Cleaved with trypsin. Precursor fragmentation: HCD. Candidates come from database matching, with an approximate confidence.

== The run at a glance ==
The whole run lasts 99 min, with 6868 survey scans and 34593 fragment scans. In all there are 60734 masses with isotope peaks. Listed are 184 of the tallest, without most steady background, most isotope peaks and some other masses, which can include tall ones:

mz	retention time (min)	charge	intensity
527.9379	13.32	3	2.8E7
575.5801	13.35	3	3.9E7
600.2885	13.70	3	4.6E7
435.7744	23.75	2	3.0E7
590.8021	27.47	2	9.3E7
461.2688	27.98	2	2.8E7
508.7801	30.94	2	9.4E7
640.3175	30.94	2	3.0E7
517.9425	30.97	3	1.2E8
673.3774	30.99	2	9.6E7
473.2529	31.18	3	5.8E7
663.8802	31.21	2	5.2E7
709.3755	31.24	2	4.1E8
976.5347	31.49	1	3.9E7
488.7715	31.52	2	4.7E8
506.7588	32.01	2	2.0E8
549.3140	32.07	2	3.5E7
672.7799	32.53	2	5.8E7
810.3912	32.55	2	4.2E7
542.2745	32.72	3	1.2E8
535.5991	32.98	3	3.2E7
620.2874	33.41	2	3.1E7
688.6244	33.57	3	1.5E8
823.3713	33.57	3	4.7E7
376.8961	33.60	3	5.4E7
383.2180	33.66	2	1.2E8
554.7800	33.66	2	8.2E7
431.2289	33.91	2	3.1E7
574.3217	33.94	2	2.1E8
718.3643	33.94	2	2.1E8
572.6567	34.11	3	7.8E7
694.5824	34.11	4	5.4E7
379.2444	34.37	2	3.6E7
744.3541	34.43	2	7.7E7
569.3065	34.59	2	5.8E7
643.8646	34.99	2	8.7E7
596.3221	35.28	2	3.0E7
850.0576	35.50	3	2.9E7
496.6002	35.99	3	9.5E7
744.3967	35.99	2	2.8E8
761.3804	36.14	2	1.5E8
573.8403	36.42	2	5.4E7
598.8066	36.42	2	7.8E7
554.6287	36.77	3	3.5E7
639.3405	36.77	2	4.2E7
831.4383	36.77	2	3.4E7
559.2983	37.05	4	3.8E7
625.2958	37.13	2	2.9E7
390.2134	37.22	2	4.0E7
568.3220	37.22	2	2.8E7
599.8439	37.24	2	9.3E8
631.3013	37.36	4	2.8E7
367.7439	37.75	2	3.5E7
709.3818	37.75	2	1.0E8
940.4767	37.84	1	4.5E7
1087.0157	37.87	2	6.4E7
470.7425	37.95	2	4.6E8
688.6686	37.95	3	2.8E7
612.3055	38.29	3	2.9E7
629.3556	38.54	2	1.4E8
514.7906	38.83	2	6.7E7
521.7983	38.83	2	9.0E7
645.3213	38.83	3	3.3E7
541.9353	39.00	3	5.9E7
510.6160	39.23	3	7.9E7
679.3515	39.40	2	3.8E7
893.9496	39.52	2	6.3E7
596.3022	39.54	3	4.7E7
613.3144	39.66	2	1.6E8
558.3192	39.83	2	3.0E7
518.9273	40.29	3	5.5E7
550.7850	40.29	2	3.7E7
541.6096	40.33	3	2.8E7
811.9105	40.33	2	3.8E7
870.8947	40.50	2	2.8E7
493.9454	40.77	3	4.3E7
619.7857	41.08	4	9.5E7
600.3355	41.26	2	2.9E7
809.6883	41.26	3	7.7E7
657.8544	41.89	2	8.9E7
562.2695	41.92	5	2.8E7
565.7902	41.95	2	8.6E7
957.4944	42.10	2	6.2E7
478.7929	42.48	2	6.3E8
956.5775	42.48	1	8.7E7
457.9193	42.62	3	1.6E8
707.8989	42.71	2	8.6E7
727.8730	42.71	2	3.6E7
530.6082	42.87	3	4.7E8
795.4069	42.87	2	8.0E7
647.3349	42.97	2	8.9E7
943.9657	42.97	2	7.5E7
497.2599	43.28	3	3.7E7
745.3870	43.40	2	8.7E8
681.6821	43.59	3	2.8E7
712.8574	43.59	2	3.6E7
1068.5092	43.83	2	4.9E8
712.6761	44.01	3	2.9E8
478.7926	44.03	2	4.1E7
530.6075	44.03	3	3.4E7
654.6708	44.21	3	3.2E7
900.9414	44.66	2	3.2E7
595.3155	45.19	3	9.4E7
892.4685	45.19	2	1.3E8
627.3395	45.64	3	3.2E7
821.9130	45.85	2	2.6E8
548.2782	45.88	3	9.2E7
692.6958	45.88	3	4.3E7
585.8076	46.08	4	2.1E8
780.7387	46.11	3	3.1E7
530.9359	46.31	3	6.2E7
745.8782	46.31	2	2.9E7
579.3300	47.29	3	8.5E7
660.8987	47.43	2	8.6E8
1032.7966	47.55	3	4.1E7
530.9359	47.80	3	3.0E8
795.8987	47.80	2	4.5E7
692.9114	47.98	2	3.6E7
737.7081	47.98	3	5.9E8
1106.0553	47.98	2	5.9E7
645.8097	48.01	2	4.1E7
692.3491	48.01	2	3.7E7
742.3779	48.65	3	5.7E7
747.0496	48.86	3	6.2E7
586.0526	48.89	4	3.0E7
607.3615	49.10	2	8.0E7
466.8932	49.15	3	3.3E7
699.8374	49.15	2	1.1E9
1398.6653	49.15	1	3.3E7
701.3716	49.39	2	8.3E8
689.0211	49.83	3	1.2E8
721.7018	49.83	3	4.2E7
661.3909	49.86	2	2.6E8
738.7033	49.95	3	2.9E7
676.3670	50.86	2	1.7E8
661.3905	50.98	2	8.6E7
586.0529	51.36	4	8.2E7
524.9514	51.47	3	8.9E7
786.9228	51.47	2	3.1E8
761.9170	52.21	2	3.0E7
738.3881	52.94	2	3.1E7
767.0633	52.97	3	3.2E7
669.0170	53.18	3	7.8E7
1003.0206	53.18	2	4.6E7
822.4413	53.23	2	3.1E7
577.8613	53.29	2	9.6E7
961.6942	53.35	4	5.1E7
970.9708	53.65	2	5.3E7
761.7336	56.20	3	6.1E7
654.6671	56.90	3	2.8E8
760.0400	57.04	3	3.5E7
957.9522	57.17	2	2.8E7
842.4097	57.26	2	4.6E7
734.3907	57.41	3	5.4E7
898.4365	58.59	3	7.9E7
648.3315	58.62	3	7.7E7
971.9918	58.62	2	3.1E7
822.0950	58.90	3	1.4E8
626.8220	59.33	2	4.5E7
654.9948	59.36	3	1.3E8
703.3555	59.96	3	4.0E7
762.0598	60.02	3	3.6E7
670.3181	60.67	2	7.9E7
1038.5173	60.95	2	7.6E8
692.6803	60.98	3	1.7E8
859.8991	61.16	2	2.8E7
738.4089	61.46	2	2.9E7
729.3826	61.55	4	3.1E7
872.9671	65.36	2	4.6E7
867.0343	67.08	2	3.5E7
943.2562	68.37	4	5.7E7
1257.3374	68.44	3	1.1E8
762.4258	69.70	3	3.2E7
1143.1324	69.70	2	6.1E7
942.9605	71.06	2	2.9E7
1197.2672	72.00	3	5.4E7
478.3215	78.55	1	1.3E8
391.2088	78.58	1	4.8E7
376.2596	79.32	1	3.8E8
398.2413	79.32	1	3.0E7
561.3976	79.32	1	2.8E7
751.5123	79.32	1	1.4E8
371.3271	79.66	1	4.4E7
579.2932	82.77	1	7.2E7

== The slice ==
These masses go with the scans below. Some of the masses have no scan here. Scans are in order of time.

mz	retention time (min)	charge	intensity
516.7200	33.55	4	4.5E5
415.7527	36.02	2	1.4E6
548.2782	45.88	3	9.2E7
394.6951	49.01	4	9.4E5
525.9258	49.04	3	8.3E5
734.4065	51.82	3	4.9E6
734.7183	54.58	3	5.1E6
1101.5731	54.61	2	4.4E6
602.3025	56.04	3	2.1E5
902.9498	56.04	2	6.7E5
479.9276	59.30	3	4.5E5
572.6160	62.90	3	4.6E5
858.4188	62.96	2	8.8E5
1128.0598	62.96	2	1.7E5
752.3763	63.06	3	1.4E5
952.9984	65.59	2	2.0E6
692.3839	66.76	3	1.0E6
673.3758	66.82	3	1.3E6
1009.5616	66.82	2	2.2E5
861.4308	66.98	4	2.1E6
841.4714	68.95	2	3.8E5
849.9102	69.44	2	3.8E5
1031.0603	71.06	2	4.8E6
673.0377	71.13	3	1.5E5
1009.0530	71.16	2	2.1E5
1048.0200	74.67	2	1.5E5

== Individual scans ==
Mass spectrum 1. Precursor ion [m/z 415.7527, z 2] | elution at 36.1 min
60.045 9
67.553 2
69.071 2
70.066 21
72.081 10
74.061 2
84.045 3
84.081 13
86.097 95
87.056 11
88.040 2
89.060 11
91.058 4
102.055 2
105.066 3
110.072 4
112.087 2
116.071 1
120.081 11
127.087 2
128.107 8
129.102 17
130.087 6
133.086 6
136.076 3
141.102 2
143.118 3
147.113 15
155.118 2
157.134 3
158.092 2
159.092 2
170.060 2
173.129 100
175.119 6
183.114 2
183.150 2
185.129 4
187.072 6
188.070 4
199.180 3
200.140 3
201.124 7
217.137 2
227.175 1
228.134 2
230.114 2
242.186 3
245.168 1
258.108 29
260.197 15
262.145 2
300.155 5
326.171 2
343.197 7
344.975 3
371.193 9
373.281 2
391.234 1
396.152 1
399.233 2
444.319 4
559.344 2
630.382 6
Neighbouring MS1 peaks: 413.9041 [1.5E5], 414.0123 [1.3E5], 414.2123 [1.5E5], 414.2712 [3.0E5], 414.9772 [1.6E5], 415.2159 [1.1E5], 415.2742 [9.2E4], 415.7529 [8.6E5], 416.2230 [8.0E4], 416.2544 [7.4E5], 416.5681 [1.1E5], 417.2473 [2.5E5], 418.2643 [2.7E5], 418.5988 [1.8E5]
Possible peptides:
1) SIADALLK, firm
Labelled peaks: 60.045 = a1 | 84.081 = imm K-NH3 | 86.097 = imm L/I | 88.040 = imm D | 129.102 = y1-H2O | 130.087 = y1-NH3 | 147.113 = y1 | 157.134 = IA-CO internal | 173.129 = a2 | 183.114 = b2-H2O | 185.129 = IA internal | 187.072 = AD internal | 199.180 = LL-CO internal | 201.124 = b2 | 227.175 = LL internal | 242.186 = y2-H2O | 258.108 = ADA internal | 260.197 = y2 | 300.155 = IAD internal | 371.193 = IADA internal | 373.281 = y3 | 444.319 = y4 | 559.344 = y5 | 630.382 = y6

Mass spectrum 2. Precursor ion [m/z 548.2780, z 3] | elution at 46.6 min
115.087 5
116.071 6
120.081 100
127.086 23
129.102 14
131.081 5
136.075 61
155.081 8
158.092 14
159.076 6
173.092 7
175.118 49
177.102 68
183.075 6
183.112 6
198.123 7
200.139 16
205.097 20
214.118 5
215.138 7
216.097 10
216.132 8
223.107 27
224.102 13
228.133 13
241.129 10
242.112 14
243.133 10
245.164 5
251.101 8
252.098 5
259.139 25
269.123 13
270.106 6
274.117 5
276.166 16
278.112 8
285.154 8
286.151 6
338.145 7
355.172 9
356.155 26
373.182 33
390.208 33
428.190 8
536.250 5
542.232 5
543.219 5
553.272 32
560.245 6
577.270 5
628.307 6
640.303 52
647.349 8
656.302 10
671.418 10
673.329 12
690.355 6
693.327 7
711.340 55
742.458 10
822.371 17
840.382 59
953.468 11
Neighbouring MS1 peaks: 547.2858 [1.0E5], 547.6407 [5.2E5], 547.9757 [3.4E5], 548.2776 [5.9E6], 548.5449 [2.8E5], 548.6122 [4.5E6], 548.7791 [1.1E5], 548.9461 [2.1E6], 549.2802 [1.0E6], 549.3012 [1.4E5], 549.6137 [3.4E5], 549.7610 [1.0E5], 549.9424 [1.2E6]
Possible peptides: unknown

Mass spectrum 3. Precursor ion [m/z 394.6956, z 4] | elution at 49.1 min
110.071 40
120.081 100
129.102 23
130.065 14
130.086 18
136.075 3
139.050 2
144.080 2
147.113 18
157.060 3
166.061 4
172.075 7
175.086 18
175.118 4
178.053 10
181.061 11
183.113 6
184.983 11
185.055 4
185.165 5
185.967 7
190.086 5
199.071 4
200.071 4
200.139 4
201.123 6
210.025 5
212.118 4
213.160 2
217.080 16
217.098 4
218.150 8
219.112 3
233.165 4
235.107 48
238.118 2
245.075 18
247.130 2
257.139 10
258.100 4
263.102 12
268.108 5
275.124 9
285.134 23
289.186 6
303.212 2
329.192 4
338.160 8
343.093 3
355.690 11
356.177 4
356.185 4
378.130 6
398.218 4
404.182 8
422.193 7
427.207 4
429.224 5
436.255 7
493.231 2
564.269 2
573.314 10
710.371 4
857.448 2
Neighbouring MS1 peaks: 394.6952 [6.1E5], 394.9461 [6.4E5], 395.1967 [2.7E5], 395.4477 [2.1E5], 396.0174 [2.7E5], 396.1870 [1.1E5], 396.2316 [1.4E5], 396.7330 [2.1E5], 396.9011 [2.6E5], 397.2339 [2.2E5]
Possible peptides:
1) DFDEVLFHHFAAK, firm
Labelled peaks: 110.071 = imm H | 120.081 = imm F | 129.102 = y1-H2O | 130.086 = y1-NH3 | 147.113 = y1 | 185.165 = VL-CO internal | 200.139 = y2-H2O | 201.123 = y2-NH3 | 213.160 = VL internal | 217.080 = DE-CO internal | 218.150 = y2 | 219.112 = FA internal | 235.107 = a2 | 245.075 = DE internal | 247.130 = HH-CO internal | 257.139 = FH-CO internal | 263.102 = b2 | 275.124 = HH internal | 285.134 = FH internal | 289.186 = y3 | 355.690 = y6++ | 378.130 = b3 | 398.218 = LFH internal | 422.193 = FHH internal | 427.207 = HFAA internal | 429.224 = y7++ | 436.255 = y4 | 493.231 = HHFA internal | 573.314 = y5 | 710.371 = y6 | 857.448 = y7

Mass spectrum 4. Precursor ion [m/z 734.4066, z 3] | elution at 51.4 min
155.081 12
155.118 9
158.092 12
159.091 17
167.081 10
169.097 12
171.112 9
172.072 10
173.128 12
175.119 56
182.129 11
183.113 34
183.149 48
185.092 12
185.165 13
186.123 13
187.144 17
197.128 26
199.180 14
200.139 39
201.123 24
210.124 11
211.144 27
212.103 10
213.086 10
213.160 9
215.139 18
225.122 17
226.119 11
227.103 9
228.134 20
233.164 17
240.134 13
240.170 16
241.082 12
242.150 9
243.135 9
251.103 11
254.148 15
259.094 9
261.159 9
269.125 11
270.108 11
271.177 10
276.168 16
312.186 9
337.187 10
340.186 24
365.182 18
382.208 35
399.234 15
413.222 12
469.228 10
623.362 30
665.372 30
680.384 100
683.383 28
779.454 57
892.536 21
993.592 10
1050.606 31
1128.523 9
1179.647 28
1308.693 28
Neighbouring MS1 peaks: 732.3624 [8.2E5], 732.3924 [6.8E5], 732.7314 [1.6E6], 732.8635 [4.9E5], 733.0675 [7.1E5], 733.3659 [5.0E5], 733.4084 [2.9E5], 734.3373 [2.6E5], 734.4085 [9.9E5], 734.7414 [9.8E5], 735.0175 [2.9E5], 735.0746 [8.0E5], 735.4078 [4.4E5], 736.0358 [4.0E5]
Possible peptides:
1) QVK[+43.0058]IGNPLEEGTLVGPLHTR, good
2) [+43.0058]-QVKIGNPLEEGTLVGPLHTR, speculative
The peaks do not settle the modification site.
Labelled peaks (best match): 155.081 = GP internal | 158.092 = y1-NH3 | 171.112 = IG internal | 172.072 = GN internal | 175.119 = y1 | 183.149 = PL-CO internal | 185.165 = LV-CO internal | 187.144 = TL-CO internal | 197.128 = TL-H2O internal | 200.139 = a2 | 210.124 = b2-H2O | 211.144 = PL internal | 212.103 = NP internal | 213.160 = LV internal | 215.139 = TL internal | 225.122 = LE-H2O internal | 228.134 = b2 | 241.082 = EE-H2O internal | 243.135 = LE internal | 254.148 = VGP internal | 259.094 = EE internal | 269.125 = GNP internal | 271.177 = VK[+43.0058] internal | 276.168 = y2 | 312.186 = y5++ | 340.186 = PLE internal | 382.208 = b3-NH3 | 399.234 = b3 | 413.222 = y3 | 469.228 = PLEE internal | 623.362 = y5 | 665.372 = b6-H2O | 680.384 = y6 | 683.383 = b6 | 779.454 = y7 | 892.536 = y8 | 993.592 = y9 | 1050.606 = y10 | 1179.647 = y11 | 1308.693 = y12

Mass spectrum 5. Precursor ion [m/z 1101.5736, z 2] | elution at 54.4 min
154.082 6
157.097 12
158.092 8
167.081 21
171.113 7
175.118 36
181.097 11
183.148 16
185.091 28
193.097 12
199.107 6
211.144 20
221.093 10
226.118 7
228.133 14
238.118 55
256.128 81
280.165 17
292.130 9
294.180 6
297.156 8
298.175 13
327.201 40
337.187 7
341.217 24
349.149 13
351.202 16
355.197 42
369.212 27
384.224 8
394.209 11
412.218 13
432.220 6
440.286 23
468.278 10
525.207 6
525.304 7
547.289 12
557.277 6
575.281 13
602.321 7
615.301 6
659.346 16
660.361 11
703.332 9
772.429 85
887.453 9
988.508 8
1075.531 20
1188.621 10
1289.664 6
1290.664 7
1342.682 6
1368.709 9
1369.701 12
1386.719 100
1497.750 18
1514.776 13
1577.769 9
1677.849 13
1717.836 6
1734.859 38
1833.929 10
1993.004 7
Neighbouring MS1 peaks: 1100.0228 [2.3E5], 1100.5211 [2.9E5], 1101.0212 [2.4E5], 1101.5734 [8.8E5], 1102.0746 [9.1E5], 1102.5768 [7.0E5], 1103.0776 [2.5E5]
Possible peptides:
1) IPSAVGYQPTLSTDLGGLQER, firm
Labelled peaks: 157.097 = VG internal | 158.092 = y1-NH3 | 167.081 = PS-H2O internal | 171.113 = AV internal | 175.118 = y1 | 181.097 = PT-H2O internal | 183.148 = a2 | 185.091 = PS internal | 193.097 = GY-CO internal | 199.107 = PT internal | 211.144 = b2 | 221.093 = GY internal | 226.118 = QP internal | 228.133 = AVG internal | 238.118 = PSA-H2O internal | 256.128 = PSA internal | 280.165 = b3-H2O | 292.130 = YQ internal | 298.175 = b3 | 341.217 = a4 | 349.149 = GYQ internal | 351.202 = b4-H2O | 355.197 = PSAV internal | 369.212 = b4 | 412.218 = PSAVG internal | 432.220 = y3 | 440.286 = a5 | 468.278 = b5 | 525.304 = b6 | 575.281 = PSAVGY internal | 602.321 = y5 | 615.301 = PTLSTD internal | 659.346 = y6 | 772.429 = y7 | 887.453 = y8 | 988.508 = y9 | 1075.531 = y10 | 1188.621 = y11 | 1289.664 = y12 | 1290.664 = y12 isotope | 1368.709 = y13-H2O | 1369.701 = y13-NH3 | 1386.719 = y13 | 1497.750 = y14-NH3 | 1514.776 = y14 | 1677.849 = y15 | 1717.836 = y16-NH3 | 1734.859 = y16 | 1833.929 = y17

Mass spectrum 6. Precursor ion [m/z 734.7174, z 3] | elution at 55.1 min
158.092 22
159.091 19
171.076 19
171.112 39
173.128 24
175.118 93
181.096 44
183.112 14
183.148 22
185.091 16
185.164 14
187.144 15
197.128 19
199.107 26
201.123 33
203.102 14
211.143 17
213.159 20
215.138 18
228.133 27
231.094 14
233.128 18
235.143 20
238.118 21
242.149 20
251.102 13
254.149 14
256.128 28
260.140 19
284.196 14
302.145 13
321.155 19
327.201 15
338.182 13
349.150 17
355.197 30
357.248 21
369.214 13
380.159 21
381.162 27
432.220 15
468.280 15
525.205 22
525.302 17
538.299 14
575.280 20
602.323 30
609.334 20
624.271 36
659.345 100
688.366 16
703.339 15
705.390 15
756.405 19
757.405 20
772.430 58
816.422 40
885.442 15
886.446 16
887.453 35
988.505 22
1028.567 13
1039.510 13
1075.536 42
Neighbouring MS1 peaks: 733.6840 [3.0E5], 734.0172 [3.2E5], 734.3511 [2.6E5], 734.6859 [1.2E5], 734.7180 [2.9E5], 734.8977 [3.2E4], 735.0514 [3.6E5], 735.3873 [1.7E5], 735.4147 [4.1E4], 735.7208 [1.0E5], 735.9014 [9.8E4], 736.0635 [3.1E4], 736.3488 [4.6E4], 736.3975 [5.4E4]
Same neutral mass as scan 5, at another charge. Recurring here: that scan's y1, y3, y5, y6, y7, y8, y9 and y10.
Possible peptides:
1) IPSAVGYQPTLSTDLGGLQER, firm
Labelled peaks: 158.092 = y1-NH3 | 175.118 = y1 | 183.148 = a2 | 211.143 = b2 | 228.133 = AVG internal | 238.118 = PSA-H2O internal | 256.128 = PSA internal | 349.150 = GYQ internal | 355.197 = PSAV internal | 369.214 = b4 | 432.220 = y3 | 468.280 = b5 | 525.302 = b6 | 575.280 = PSAVGY internal | 602.323 = y5 | 659.345 = y6 | 688.366 = b7 | 772.430 = y7 | 816.422 = b8 | 887.453 = y8 | 988.505 = y9 | 1075.536 = y10
Probably co-isolated: SENHGVPYSLTEEFATVYR [z=3] - 338.182 = y2 | 525.205 = b5 | 538.299 = y4 | 609.334 = y5 | 624.271 = b6 | 756.405 = y6 | 885.442 = y7

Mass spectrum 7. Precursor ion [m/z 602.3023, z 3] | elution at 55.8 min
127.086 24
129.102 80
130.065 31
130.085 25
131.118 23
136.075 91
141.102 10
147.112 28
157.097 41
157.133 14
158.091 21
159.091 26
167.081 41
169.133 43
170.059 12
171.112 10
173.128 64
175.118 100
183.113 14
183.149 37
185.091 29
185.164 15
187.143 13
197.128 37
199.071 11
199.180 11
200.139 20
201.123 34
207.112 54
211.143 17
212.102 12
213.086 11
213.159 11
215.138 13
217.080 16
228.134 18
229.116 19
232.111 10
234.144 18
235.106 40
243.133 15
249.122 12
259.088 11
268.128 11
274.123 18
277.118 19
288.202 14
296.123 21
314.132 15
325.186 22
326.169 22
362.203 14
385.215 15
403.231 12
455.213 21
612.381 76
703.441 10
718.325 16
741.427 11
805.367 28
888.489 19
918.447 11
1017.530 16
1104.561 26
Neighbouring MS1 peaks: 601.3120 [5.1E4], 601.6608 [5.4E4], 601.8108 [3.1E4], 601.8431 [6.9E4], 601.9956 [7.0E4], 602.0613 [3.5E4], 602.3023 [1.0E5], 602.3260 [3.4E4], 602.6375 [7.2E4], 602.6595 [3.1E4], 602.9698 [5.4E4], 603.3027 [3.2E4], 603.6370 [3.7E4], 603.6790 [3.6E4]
Possible peptides:
1) AYVPVEEVLSGEEIDR, good
Labelled peaks: 136.075 = imm Y | 158.091 = y1-NH3 | 175.118 = y1 | 207.112 = a2 | 235.106 = b2 | 326.169 = PVE internal | 385.215 = y3-H2O | 403.231 = y3 | 455.213 = PVEE internal | 718.325 = y6 | 805.367 = y7 | 918.447 = y8 | 1017.530 = y9

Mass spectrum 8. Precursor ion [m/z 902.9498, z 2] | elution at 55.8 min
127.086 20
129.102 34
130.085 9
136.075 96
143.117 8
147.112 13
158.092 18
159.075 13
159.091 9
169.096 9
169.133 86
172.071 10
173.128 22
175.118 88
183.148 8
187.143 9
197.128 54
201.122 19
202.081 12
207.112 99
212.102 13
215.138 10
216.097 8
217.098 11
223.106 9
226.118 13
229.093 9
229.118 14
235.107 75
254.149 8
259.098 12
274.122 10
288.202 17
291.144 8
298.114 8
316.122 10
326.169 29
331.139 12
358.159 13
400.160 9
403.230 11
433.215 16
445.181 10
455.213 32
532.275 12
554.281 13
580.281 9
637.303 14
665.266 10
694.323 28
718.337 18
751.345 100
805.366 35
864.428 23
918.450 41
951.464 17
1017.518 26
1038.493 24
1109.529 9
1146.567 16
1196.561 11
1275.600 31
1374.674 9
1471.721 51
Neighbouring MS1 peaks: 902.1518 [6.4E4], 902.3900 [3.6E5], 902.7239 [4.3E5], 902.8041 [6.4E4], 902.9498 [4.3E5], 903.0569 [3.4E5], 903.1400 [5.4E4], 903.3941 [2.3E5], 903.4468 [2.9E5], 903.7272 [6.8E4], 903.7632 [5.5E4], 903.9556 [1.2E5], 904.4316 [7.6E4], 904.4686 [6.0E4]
The same neutral mass as scan 7, in a different charge state and at about the same time. The peaks in common include scan 7's b2, y1, y3, y6, y7, y8 and y9.
Possible peptides:
1) AYVPVEEVLSGEEIDR, firm
Labelled peaks: 136.075 = imm Y | 158.092 = y1-NH3 | 169.133 = VP-CO internal | 173.128 = LS-CO internal | 175.118 = y1 | 197.128 = VP internal | 201.122 = LS internal | 207.112 = a2 | 217.098 = b2-H2O | 229.118 = VE internal | 235.107 = b2 | 326.169 = PVE internal | 358.159 = VEE internal | 403.230 = y3 | 455.213 = PVEE internal | 532.275 = y4 | 554.281 = PVEEV internal | 718.337 = y6 | 805.366 = y7 | 918.450 = y8 | 1017.518 = y9 | 1146.567 = y10 | 1275.600 = y11 | 1374.674 = y12 | 1471.721 = y13

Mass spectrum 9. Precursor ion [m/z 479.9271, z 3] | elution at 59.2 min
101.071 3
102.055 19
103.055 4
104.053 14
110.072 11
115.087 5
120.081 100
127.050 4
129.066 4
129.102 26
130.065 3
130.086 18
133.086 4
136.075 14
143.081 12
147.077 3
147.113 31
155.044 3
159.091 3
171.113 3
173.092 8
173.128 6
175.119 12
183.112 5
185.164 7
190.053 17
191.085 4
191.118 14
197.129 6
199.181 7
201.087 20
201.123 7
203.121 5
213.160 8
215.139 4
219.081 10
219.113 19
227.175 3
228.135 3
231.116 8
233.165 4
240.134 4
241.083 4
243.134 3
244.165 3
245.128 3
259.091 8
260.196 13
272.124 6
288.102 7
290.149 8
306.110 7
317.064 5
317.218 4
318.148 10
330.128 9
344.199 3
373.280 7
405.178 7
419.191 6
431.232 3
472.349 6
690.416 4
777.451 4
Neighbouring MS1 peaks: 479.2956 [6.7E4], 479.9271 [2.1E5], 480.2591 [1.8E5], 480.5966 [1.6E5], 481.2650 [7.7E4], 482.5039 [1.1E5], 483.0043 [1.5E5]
Possible peptides:
1) FAAEEISSMVLIK, firm
Labelled peaks: 102.055 = imm E | 104.053 = imm M | 115.087 = AA-CO internal | 120.081 = imm F | 129.102 = y1-H2O | 130.086 = y1-NH3 | 143.081 = AA internal | 147.113 = y1 | 173.092 = AE-CO internal | 173.128 = IS-CO internal | 183.112 = IS-H2O internal | 185.164 = VL-CO internal | 191.085 = SM-CO internal | 191.118 = a2 | 199.181 = LI-CO internal | 201.087 = AE internal | 201.123 = IS internal | 203.121 = MV-CO internal | 213.160 = VL internal | 215.139 = EI-CO internal | 219.081 = SM internal | 219.113 = b2 | 227.175 = LI internal | 231.116 = MV internal | 241.083 = EE-H2O internal | 243.134 = EI internal | 259.091 = EE internal | 260.196 = y2 | 272.124 = AAE internal | 288.102 = SSM-H2O internal | 290.149 = b3 | 306.110 = SSM internal | 318.148 = SMV internal | 330.128 = AEE internal | 344.199 = MVL internal | 373.280 = y3 | 405.178 = SSMV internal | 419.191 = b4 | 431.232 = SMVL internal | 472.349 = y4 | 690.416 = y6 | 777.451 = y7

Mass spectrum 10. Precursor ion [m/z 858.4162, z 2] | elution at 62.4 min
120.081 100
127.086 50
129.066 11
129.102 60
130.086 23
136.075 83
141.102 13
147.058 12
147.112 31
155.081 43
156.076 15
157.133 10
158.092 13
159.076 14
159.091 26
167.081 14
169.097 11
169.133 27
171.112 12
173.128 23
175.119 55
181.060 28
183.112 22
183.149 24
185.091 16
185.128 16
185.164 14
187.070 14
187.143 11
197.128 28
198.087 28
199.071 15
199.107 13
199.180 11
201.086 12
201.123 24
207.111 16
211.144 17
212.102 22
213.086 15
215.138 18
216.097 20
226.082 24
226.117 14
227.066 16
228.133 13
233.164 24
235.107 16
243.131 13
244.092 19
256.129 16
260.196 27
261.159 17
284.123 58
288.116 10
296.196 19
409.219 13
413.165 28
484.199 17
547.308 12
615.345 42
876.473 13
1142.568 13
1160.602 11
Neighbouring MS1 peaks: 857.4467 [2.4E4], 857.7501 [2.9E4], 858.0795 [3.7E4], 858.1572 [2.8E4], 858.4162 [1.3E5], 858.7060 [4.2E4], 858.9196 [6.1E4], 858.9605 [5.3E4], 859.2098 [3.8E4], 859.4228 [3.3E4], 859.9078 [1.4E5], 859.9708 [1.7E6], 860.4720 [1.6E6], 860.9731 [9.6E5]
Possible peptides:
1) QDPGEEAIESLSAELK, good
Labelled peaks: 129.102 = y1-H2O | 130.086 = y1-NH3 | 147.112 = y1 | 216.097 = a2 | 226.082 = b2-H2O | 227.066 = b2-NH3 | 244.092 = b2 | 260.196 = y2 | 547.308 = y5 | 876.473 = y8

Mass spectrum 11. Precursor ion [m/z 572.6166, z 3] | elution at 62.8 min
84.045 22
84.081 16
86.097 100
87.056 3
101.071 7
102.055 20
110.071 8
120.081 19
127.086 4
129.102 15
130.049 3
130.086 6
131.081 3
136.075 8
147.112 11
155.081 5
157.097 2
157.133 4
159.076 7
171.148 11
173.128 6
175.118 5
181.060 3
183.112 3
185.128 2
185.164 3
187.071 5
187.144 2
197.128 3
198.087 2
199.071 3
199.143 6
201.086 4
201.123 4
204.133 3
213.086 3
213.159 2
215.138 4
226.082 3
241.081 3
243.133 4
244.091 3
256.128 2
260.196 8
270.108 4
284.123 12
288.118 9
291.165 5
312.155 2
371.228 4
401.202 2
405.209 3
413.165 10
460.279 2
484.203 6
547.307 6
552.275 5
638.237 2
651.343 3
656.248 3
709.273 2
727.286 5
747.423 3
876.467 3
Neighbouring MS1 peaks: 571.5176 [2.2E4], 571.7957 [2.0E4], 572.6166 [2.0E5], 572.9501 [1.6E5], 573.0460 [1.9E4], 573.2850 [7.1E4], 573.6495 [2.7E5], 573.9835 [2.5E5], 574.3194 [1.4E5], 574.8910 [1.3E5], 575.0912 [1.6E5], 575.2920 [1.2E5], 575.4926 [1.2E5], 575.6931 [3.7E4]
Same neutral mass as scan 10, at another charge and at about the same time. The peaks in common include that scan's b2, y1, y2, y5 and y8.
Possible peptides:
1) QDPGEEAIESLSAELK, firm
Labelled peaks: 84.045 = imm E-H2O | 84.081 = imm K-NH3 | 86.097 = imm L/I | 101.071 = a1 | 102.055 = imm E | 129.102 = y1-H2O | 130.086 = y1-NH3 | 147.112 = y1 | 226.082 = b2-H2O | 244.091 = b2 | 260.196 = y2 | 270.108 = DPG internal | 284.123 = PGE internal | 288.118 = SAE internal | 371.228 = y3-H2O | 401.202 = AIES internal | 413.165 = PGEE internal | 460.279 = y4 | 484.203 = PGEEA internal | 547.307 = y5 | 638.237 = b6-H2O | 656.248 = b6 | 709.273 = b7-H2O | 727.286 = b7 | 747.423 = y7 | 876.467 = y8

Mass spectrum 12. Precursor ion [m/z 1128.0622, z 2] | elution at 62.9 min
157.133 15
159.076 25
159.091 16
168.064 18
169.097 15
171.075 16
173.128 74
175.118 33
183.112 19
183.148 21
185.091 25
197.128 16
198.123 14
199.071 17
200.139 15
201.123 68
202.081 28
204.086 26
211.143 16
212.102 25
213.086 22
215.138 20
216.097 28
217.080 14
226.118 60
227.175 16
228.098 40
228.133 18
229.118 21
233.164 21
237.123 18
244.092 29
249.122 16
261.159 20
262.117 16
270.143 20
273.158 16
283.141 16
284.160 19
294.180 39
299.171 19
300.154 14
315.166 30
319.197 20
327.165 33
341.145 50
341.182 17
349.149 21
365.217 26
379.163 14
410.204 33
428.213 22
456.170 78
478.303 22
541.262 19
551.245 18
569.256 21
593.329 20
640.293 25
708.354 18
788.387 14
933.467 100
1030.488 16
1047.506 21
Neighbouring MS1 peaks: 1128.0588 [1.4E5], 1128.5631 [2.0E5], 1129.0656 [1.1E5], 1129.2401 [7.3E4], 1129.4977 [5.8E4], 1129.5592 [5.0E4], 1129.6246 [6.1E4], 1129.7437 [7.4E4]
Possible peptides:
1) SLTGSVTTSNFLNPQDDLAFK, good
Labelled peaks: 173.128 = a2 | 183.112 = b2-H2O | 201.123 = b2 | 284.160 = b3-H2O | 294.180 = y2 | 300.154 = DLA internal | 341.145 = PQD internal | 341.182 = b4-H2O | 349.149 = SNF internal | 365.217 = y3 | 428.213 = b5-H2O | 456.170 = PQDD internal | 478.303 = y4 | 569.256 = PQDDL internal | 593.329 = y5 | 640.293 = PQDDLA internal | 708.354 = y6 | 933.467 = y8 | 1030.488 = y9-NH3 | 1047.506 = y9

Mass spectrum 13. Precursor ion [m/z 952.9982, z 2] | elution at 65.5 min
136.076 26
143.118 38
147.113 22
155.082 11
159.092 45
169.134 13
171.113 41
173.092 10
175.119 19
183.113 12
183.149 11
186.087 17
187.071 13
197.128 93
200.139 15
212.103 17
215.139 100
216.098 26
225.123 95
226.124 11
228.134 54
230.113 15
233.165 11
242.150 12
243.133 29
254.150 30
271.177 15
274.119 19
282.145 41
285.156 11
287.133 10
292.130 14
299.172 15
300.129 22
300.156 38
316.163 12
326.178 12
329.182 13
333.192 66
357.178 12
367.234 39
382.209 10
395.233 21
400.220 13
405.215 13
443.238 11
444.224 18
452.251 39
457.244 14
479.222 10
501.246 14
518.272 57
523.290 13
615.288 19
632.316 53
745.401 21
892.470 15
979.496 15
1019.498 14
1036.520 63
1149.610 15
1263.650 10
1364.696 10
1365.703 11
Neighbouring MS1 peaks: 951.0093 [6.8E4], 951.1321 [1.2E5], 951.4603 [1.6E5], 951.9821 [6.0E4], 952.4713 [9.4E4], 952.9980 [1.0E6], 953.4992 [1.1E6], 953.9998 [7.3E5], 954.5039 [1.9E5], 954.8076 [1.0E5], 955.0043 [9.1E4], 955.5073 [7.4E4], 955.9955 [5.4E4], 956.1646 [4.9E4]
Possible peptides:
1) EIGLGATNIGSFINGQWK, firm
Labelled peaks: 143.118 = IG-CO internal | 147.113 = y1 | 155.082 = AT-H2O internal | 159.092 = imm W | 171.113 = IG internal | 173.092 = AT internal | 186.087 = GQ internal | 200.139 = NI-CO internal | 212.103 = GAT-H2O internal | 215.139 = a2 | 216.098 = TN internal | 225.123 = b2-H2O | 228.134 = NI internal | 230.113 = GAT internal | 242.150 = LGA internal | 243.133 = b2 | 274.119 = GSF-H2O internal | 282.145 = b3-H2O | 285.156 = NIG internal | 287.133 = ATN internal | 292.130 = GSF internal | 299.172 = GLGA internal | 300.129 = NGQ internal | 300.156 = b3 | 316.163 = y2-NH3 | 329.182 = TNI internal | 333.192 = y2 | 395.233 = b4-H2O | 400.220 = ATNI internal | 405.215 = IGSF internal | 443.238 = y3-H2O | 444.224 = y3-NH3 | 452.251 = b5-H2O | 501.246 = y4-NH3 | 518.272 = y4 | 523.290 = b6-H2O | 615.288 = y5-NH3 | 632.316 = y5 | 745.401 = y6 | 892.470 = y7 | 979.496 = y8 | 1019.498 = y9-NH3 | 1036.520 = y9 | 1149.610 = y10 | 1263.650 = y11 | 1364.696 = y12 | 1365.703 = y12 isotope

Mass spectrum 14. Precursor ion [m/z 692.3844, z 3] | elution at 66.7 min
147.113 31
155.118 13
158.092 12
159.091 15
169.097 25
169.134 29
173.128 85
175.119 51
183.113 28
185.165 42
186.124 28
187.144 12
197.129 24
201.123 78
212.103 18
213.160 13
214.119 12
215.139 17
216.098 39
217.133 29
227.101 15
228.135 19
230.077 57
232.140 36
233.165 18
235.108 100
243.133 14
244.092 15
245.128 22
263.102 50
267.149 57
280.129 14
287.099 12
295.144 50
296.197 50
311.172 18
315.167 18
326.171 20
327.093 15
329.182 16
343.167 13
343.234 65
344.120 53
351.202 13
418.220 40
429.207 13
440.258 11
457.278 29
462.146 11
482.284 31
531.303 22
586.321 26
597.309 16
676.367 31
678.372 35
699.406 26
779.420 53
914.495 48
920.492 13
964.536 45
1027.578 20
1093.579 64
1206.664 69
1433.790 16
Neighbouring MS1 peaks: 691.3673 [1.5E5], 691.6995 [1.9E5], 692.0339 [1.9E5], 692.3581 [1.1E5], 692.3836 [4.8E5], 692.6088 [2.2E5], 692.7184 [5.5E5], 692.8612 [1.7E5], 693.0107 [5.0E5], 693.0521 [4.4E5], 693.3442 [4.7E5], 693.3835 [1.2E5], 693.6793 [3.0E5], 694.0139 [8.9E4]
Possible peptides:
1) LSLVNDGGIIEK[+57.0215]TFLWGR, fair
Labelled peaks: 158.092 = y1-NH3 | 159.091 = imm W | 173.128 = a2 | 175.119 = y1 | 183.113 = b2-H2O | 201.123 = b2 | 228.135 = GGI internal | 230.077 = DGG internal | 232.140 = y2 | 287.099 = NDG internal | 296.197 = b3-H2O | 344.120 = NDGG internal | 418.220 = y3 | 531.303 = y4 | 678.372 = y5 | 779.420 = y6 | 964.536 = y7 | 1093.579 = y8 | 1206.664 = y9 | 1433.790 = y12

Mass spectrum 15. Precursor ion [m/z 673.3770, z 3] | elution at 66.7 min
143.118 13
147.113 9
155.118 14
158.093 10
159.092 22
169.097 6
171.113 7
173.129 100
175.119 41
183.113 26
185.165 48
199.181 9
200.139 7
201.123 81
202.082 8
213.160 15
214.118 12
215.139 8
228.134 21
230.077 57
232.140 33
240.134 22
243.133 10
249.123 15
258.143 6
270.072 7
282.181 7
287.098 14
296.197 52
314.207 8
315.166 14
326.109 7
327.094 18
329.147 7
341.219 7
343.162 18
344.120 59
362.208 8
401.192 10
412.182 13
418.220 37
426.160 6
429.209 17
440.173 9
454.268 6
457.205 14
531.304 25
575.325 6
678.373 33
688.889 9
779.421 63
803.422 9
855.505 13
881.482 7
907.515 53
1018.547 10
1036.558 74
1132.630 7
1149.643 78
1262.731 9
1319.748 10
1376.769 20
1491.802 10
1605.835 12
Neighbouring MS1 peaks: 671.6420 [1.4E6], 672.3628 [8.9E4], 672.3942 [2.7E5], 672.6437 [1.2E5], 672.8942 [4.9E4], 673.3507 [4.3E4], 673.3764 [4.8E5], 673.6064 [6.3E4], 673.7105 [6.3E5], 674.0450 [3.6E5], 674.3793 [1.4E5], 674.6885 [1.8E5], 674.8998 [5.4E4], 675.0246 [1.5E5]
Possible peptides:
1) LSLVNDGGIIEKTFLWGR, firm
Labelled peaks: 143.118 = GI-CO internal | 158.093 = y1-NH3 | 159.092 = imm W | 171.113 = GI internal | 173.129 = a2 | 175.119 = y1 | 183.113 = b2-H2O | 185.165 = LV-CO internal | 201.123 = b2 | 202.082 = ND-CO internal | 213.160 = LV internal | 214.118 = VN internal | 215.139 = IE-CO internal | 228.134 = GGI internal | 230.077 = ND internal | 232.140 = y2 | 240.134 = EK-H2O internal | 243.133 = IE internal | 249.123 = TF internal | 258.143 = EK internal | 287.098 = NDG internal | 296.197 = b3-H2O | 314.207 = b3 | 329.147 = VND internal | 341.219 = GGII internal | 343.162 = DGGI internal | 344.120 = NDGG internal | 362.208 = TFL internal | 401.192 = y3-NH3 | 418.220 = y3 | 531.304 = y4 | 575.325 = y9++ | 678.373 = y5 | 688.889 = y12++ | 779.421 = y6 | 803.422 = y14++ | 907.515 = y7 | 1018.547 = y8-H2O | 1036.558 = y8 | 1149.643 = y9 | 1262.731 = y10 | 1319.748 = y11 | 1376.769 = y12 | 1491.802 = y13 | 1605.835 = y14

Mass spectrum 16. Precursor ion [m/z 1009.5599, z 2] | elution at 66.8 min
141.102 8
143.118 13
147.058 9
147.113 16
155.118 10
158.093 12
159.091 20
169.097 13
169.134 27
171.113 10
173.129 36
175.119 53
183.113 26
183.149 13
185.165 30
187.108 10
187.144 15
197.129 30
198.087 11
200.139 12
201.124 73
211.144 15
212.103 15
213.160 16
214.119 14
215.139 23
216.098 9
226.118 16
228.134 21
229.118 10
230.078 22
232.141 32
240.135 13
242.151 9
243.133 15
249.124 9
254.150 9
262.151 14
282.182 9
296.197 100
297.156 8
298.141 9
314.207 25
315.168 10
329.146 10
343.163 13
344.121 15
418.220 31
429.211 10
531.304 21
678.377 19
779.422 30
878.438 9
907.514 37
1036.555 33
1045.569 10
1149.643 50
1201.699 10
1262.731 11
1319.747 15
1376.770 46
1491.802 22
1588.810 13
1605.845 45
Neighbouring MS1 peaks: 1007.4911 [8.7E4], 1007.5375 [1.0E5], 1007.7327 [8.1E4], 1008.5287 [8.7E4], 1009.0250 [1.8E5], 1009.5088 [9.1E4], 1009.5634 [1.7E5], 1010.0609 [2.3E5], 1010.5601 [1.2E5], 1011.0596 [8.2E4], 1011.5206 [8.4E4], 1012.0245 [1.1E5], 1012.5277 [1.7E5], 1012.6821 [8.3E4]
The same neutral mass as scan 15, at another charge and at about the same time. Shared peaks include that scan's y7, y8, y9, y10, y11, y12, y13 and y14.
Possible peptides:
1) LSLVNDGGIIEKTFLWGR, firm
Labelled peaks: 143.118 = GI-CO internal | 158.093 = y1-NH3 | 159.091 = imm W | 171.113 = GI internal | 173.129 = a2 | 175.119 = y1 | 183.113 = b2-H2O | 185.165 = LV-CO internal | 201.124 = b2 | 213.160 = LV internal | 214.119 = VN internal | 215.139 = IE-CO internal | 228.134 = GGI internal | 230.078 = ND internal | 232.141 = y2 | 243.133 = IE internal | 249.124 = TF internal | 296.197 = b3-H2O | 314.207 = b3 | 329.146 = VND internal | 343.163 = DGGI internal | 344.121 = NDGG internal | 418.220 = y3 | 531.304 = y4 | 678.377 = y5 | 779.422 = y6 | 907.514 = y7 | 1036.555 = y8 | 1149.643 = y9 | 1262.731 = y10 | 1319.747 = y11 | 1376.770 = y12 | 1491.802 = y13 | 1588.810 = y14-NH3 | 1605.845 = y14

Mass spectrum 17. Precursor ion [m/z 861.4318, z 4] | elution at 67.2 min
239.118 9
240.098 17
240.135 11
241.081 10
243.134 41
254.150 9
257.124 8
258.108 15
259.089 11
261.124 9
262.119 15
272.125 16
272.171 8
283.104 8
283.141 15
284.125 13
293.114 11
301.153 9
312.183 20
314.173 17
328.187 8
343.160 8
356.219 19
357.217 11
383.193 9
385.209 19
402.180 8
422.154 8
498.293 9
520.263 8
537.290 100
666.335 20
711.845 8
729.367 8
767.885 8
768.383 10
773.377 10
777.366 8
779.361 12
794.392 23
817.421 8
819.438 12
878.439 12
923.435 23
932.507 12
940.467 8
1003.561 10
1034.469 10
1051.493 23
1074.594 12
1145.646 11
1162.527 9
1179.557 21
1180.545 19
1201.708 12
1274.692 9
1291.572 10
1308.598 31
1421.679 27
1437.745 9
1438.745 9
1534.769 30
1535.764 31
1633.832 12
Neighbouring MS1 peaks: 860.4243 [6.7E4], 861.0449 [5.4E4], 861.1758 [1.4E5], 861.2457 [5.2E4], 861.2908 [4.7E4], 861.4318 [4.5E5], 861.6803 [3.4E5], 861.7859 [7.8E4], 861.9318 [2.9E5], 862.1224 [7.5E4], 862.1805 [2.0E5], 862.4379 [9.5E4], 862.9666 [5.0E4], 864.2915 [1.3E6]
Possible peptides: no peptide assigned

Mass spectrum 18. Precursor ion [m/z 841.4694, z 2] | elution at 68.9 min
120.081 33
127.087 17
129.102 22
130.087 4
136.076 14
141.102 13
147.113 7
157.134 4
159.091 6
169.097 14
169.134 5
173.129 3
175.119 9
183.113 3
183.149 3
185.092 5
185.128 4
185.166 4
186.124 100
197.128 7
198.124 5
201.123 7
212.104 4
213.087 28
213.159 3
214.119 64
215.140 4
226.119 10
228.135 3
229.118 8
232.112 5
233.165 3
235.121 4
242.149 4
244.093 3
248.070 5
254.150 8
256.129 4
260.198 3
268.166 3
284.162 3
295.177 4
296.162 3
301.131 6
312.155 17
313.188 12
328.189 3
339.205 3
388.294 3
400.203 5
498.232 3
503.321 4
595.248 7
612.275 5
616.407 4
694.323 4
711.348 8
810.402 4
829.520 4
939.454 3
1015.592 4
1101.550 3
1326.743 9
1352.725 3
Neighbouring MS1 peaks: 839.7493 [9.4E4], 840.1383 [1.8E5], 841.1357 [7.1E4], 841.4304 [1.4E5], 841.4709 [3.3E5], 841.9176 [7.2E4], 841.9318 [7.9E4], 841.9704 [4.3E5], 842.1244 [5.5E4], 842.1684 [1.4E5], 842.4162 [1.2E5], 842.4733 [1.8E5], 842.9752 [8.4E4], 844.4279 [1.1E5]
Possible peptides: none found

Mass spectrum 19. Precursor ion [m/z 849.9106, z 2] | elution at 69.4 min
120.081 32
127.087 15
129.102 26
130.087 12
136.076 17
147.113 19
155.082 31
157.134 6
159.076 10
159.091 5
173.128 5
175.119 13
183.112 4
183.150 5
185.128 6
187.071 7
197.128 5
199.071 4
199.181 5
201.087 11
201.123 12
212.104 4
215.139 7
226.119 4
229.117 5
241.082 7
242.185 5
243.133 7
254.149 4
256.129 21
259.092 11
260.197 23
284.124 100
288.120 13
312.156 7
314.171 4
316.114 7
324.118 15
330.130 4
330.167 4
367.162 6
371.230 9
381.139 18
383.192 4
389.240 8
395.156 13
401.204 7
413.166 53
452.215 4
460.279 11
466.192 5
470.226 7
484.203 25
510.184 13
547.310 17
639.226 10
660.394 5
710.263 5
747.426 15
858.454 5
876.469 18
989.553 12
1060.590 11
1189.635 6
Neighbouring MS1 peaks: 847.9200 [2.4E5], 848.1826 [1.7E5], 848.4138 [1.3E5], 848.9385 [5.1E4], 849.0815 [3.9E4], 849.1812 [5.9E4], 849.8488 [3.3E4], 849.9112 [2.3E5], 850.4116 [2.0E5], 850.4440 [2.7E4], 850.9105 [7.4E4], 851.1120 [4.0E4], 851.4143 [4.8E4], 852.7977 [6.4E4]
Against scan 10, the neutral mass is about 17.01 Da lighter. The peaks in common include scan 10's y1, y2, y5 and y8.
Possible peptides:
1) [-17.0265]-QDPGEEAIESLSAELK, firm
Labelled peaks: 129.102 = y1-H2O | 130.087 = y1-NH3 | 147.113 = y1 | 199.071 = a2 | 242.185 = y2-H2O | 260.197 = y2 | 284.124 = PGE internal | 288.120 = SAE internal | 312.156 = IES-H2O internal | 314.171 = EAI internal | 316.114 = GEE internal | 324.118 = b3 | 330.130 = EEA internal | 330.167 = IES internal | 371.230 = y3-H2O | 381.139 = b4 | 389.240 = y3 | 401.204 = AIES internal | 413.166 = PGEE internal | 460.279 = y4 | 484.203 = PGEEA internal | 510.184 = b5 | 547.310 = y5 | 639.226 = b6 | 660.394 = y6 | 710.263 = b7 | 747.426 = y7 | 858.454 = y8-H2O | 876.469 = y8 | 989.553 = y9 | 1060.590 = y10 | 1189.635 = y11

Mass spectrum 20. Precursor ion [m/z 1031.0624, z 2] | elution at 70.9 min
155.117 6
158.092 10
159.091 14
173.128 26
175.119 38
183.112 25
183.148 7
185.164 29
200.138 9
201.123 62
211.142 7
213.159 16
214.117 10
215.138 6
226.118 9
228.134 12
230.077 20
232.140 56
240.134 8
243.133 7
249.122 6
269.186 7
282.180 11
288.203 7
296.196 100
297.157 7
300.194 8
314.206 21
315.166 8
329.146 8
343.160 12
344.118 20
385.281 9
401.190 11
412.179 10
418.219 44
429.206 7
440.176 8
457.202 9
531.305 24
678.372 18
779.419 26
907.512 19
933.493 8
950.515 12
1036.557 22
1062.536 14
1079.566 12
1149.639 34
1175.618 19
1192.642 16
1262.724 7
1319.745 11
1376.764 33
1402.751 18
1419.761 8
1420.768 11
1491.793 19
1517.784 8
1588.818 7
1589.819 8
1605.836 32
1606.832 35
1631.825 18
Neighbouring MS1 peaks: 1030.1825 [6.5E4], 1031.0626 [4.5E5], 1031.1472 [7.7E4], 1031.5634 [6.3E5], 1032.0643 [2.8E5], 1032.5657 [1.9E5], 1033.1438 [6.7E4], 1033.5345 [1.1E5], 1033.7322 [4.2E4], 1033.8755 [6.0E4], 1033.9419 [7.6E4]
Possible peptides: not identified

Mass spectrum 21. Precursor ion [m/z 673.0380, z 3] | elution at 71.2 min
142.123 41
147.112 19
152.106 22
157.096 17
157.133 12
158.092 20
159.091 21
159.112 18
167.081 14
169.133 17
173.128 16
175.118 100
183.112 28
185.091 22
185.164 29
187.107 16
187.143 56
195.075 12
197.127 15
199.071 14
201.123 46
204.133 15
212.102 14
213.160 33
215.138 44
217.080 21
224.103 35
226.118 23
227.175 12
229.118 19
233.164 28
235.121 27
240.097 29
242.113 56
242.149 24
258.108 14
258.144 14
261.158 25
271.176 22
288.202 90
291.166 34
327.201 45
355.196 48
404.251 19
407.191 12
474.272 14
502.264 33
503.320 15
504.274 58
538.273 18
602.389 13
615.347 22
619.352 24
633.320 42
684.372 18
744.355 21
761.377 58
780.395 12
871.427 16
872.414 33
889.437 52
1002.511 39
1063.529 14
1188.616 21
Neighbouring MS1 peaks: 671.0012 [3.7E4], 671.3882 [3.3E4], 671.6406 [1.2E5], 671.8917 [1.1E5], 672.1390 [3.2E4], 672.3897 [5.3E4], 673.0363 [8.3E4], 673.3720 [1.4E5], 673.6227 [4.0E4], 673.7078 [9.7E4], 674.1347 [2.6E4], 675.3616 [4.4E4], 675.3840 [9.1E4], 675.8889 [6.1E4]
Possible peptides:
1) LTPSGLFLSVLQQESEIR, firm
Labelled peaks: 158.092 = y1-NH3 | 175.118 = y1 | 187.143 = a2 | 197.127 = b2-H2O | 215.138 = b2 | 224.103 = PSG-H2O internal | 242.113 = PSG internal | 258.144 = SGL internal | 271.176 = y2-NH3 | 288.202 = y2 | 355.196 = PSGL internal | 502.264 = PSGLF internal | 504.274 = y4 | 615.347 = PSGLFL internal | 633.320 = y5 | 744.355 = y6-NH3 | 761.377 = y6 | 871.427 = y7-H2O | 872.414 = y7-NH3 | 889.437 = y7 | 1002.511 = y8 | 1188.616 = y10

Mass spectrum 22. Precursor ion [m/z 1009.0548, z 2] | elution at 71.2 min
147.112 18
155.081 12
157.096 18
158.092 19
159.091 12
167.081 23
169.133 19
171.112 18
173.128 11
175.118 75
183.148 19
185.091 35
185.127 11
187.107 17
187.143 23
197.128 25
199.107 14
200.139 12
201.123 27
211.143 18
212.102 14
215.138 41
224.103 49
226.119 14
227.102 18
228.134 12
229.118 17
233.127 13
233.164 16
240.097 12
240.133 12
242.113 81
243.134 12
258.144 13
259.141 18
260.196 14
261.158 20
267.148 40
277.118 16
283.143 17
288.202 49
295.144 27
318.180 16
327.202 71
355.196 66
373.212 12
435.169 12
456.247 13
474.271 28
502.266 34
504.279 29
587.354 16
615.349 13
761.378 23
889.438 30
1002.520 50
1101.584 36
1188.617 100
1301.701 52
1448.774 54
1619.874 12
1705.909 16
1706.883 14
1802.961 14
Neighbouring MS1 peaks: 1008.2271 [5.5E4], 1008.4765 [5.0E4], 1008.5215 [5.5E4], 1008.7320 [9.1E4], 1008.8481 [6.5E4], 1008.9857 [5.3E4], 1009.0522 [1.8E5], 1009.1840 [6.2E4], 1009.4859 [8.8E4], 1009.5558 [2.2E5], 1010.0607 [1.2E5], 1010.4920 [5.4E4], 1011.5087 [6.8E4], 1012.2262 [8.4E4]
The same neutral mass as scan 21, at another charge and at about the same time. Shared peaks include scan 21's b2, y1, y2, y4, y6, y7, y8 and y10.
Possible peptides:
1) LTPSGLFLSVLQQESEIR, firm
Labelled peaks: 158.092 = y1-NH3 | 175.118 = y1 | 187.143 = a2 | 197.128 = b2-H2O | 215.138 = b2 | 224.103 = PSG-H2O internal | 240.133 = SGL-H2O internal | 242.113 = PSG internal | 258.144 = SGL internal | 288.202 = y2 | 318.180 = GLF internal | 355.196 = PSGL internal | 456.247 = b5 | 502.266 = PSGLF internal | 504.279 = y4 | 615.349 = PSGLFL internal | 761.378 = y6 | 889.438 = y7 | 1002.520 = y8 | 1101.584 = y9 | 1188.617 = y10 | 1301.701 = y11 | 1448.774 = y12 | 1705.909 = y15 | 1802.961 = y16

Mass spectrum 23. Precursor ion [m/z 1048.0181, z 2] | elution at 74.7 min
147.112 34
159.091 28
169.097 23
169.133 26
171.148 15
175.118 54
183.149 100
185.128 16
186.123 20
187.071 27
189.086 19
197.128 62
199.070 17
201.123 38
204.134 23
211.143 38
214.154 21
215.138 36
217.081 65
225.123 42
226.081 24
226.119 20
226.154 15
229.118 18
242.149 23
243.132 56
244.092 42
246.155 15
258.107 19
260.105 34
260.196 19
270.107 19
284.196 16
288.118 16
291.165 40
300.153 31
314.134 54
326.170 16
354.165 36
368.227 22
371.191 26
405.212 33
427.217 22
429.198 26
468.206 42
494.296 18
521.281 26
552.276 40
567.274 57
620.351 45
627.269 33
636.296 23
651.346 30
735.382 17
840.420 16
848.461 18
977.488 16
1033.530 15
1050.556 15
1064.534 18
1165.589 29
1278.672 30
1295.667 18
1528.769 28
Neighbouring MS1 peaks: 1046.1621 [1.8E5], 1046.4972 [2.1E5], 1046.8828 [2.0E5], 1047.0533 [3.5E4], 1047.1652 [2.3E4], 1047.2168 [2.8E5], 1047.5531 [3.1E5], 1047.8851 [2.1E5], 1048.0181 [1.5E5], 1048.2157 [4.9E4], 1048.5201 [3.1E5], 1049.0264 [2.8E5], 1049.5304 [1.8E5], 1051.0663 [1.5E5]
Possible peptides:
1) [-17.0265]-QLENVSYLTSELDVFQAR, firm
Labelled peaks: 175.118 = y1 | 197.128 = a2 | 225.123 = b2 | 246.155 = y2 | 326.170 = a3 | 354.165 = b3 | 468.206 = b4 | 521.281 = y4 | 567.274 = b5 | 620.351 = y5 | 636.296 = b6-H2O | 735.382 = y6 | 848.461 = y7 | 977.488 = y8 | 1064.534 = y9 | 1165.589 = y10 | 1278.672 = y11 | 1528.769 = y13

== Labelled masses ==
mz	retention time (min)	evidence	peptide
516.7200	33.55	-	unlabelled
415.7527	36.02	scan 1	SIADALLK
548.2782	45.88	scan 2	unlabelled
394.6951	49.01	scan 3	DFDEVLFHHFAAK
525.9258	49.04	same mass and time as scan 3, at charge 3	DFDEVLFHHFAAK
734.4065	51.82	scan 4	QVK[+43.0058]IGNPLEEGTLVGPLHTR (site uncertain)
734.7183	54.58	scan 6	IPSAVGYQPTLSTDLGGLQER
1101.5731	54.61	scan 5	IPSAVGYQPTLSTDLGGLQER
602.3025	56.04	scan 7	AYVPVEEVLSGEEIDR
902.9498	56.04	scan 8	AYVPVEEVLSGEEIDR
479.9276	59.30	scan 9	FAAEEISSMVLIK
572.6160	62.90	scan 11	QDPGEEAIESLSAELK
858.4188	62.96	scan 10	QDPGEEAIESLSAELK
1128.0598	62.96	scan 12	SLTGSVTTSNFLNPQDDLAFK
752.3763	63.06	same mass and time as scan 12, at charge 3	SLTGSVTTSNFLNPQDDLAFK
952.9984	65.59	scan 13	EIGLGATNIGSFINGQWK
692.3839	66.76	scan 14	LSLVNDGGIIEK[+57.0215]TFLWGR (uncertain)
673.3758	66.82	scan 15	LSLVNDGGIIEKTFLWGR
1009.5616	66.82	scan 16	LSLVNDGGIIEKTFLWGR
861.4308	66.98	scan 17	unlabelled
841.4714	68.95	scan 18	unlabelled
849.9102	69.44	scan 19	[-17.0265]-QDPGEEAIESLSAELK
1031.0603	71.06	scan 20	unlabelled
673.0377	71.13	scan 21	LTPSGLFLSVLQQESEIR
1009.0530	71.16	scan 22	LTPSGLFLSVLQQESEIR
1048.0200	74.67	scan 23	[-17.0265]-QLENVSYLTSELDVFQAR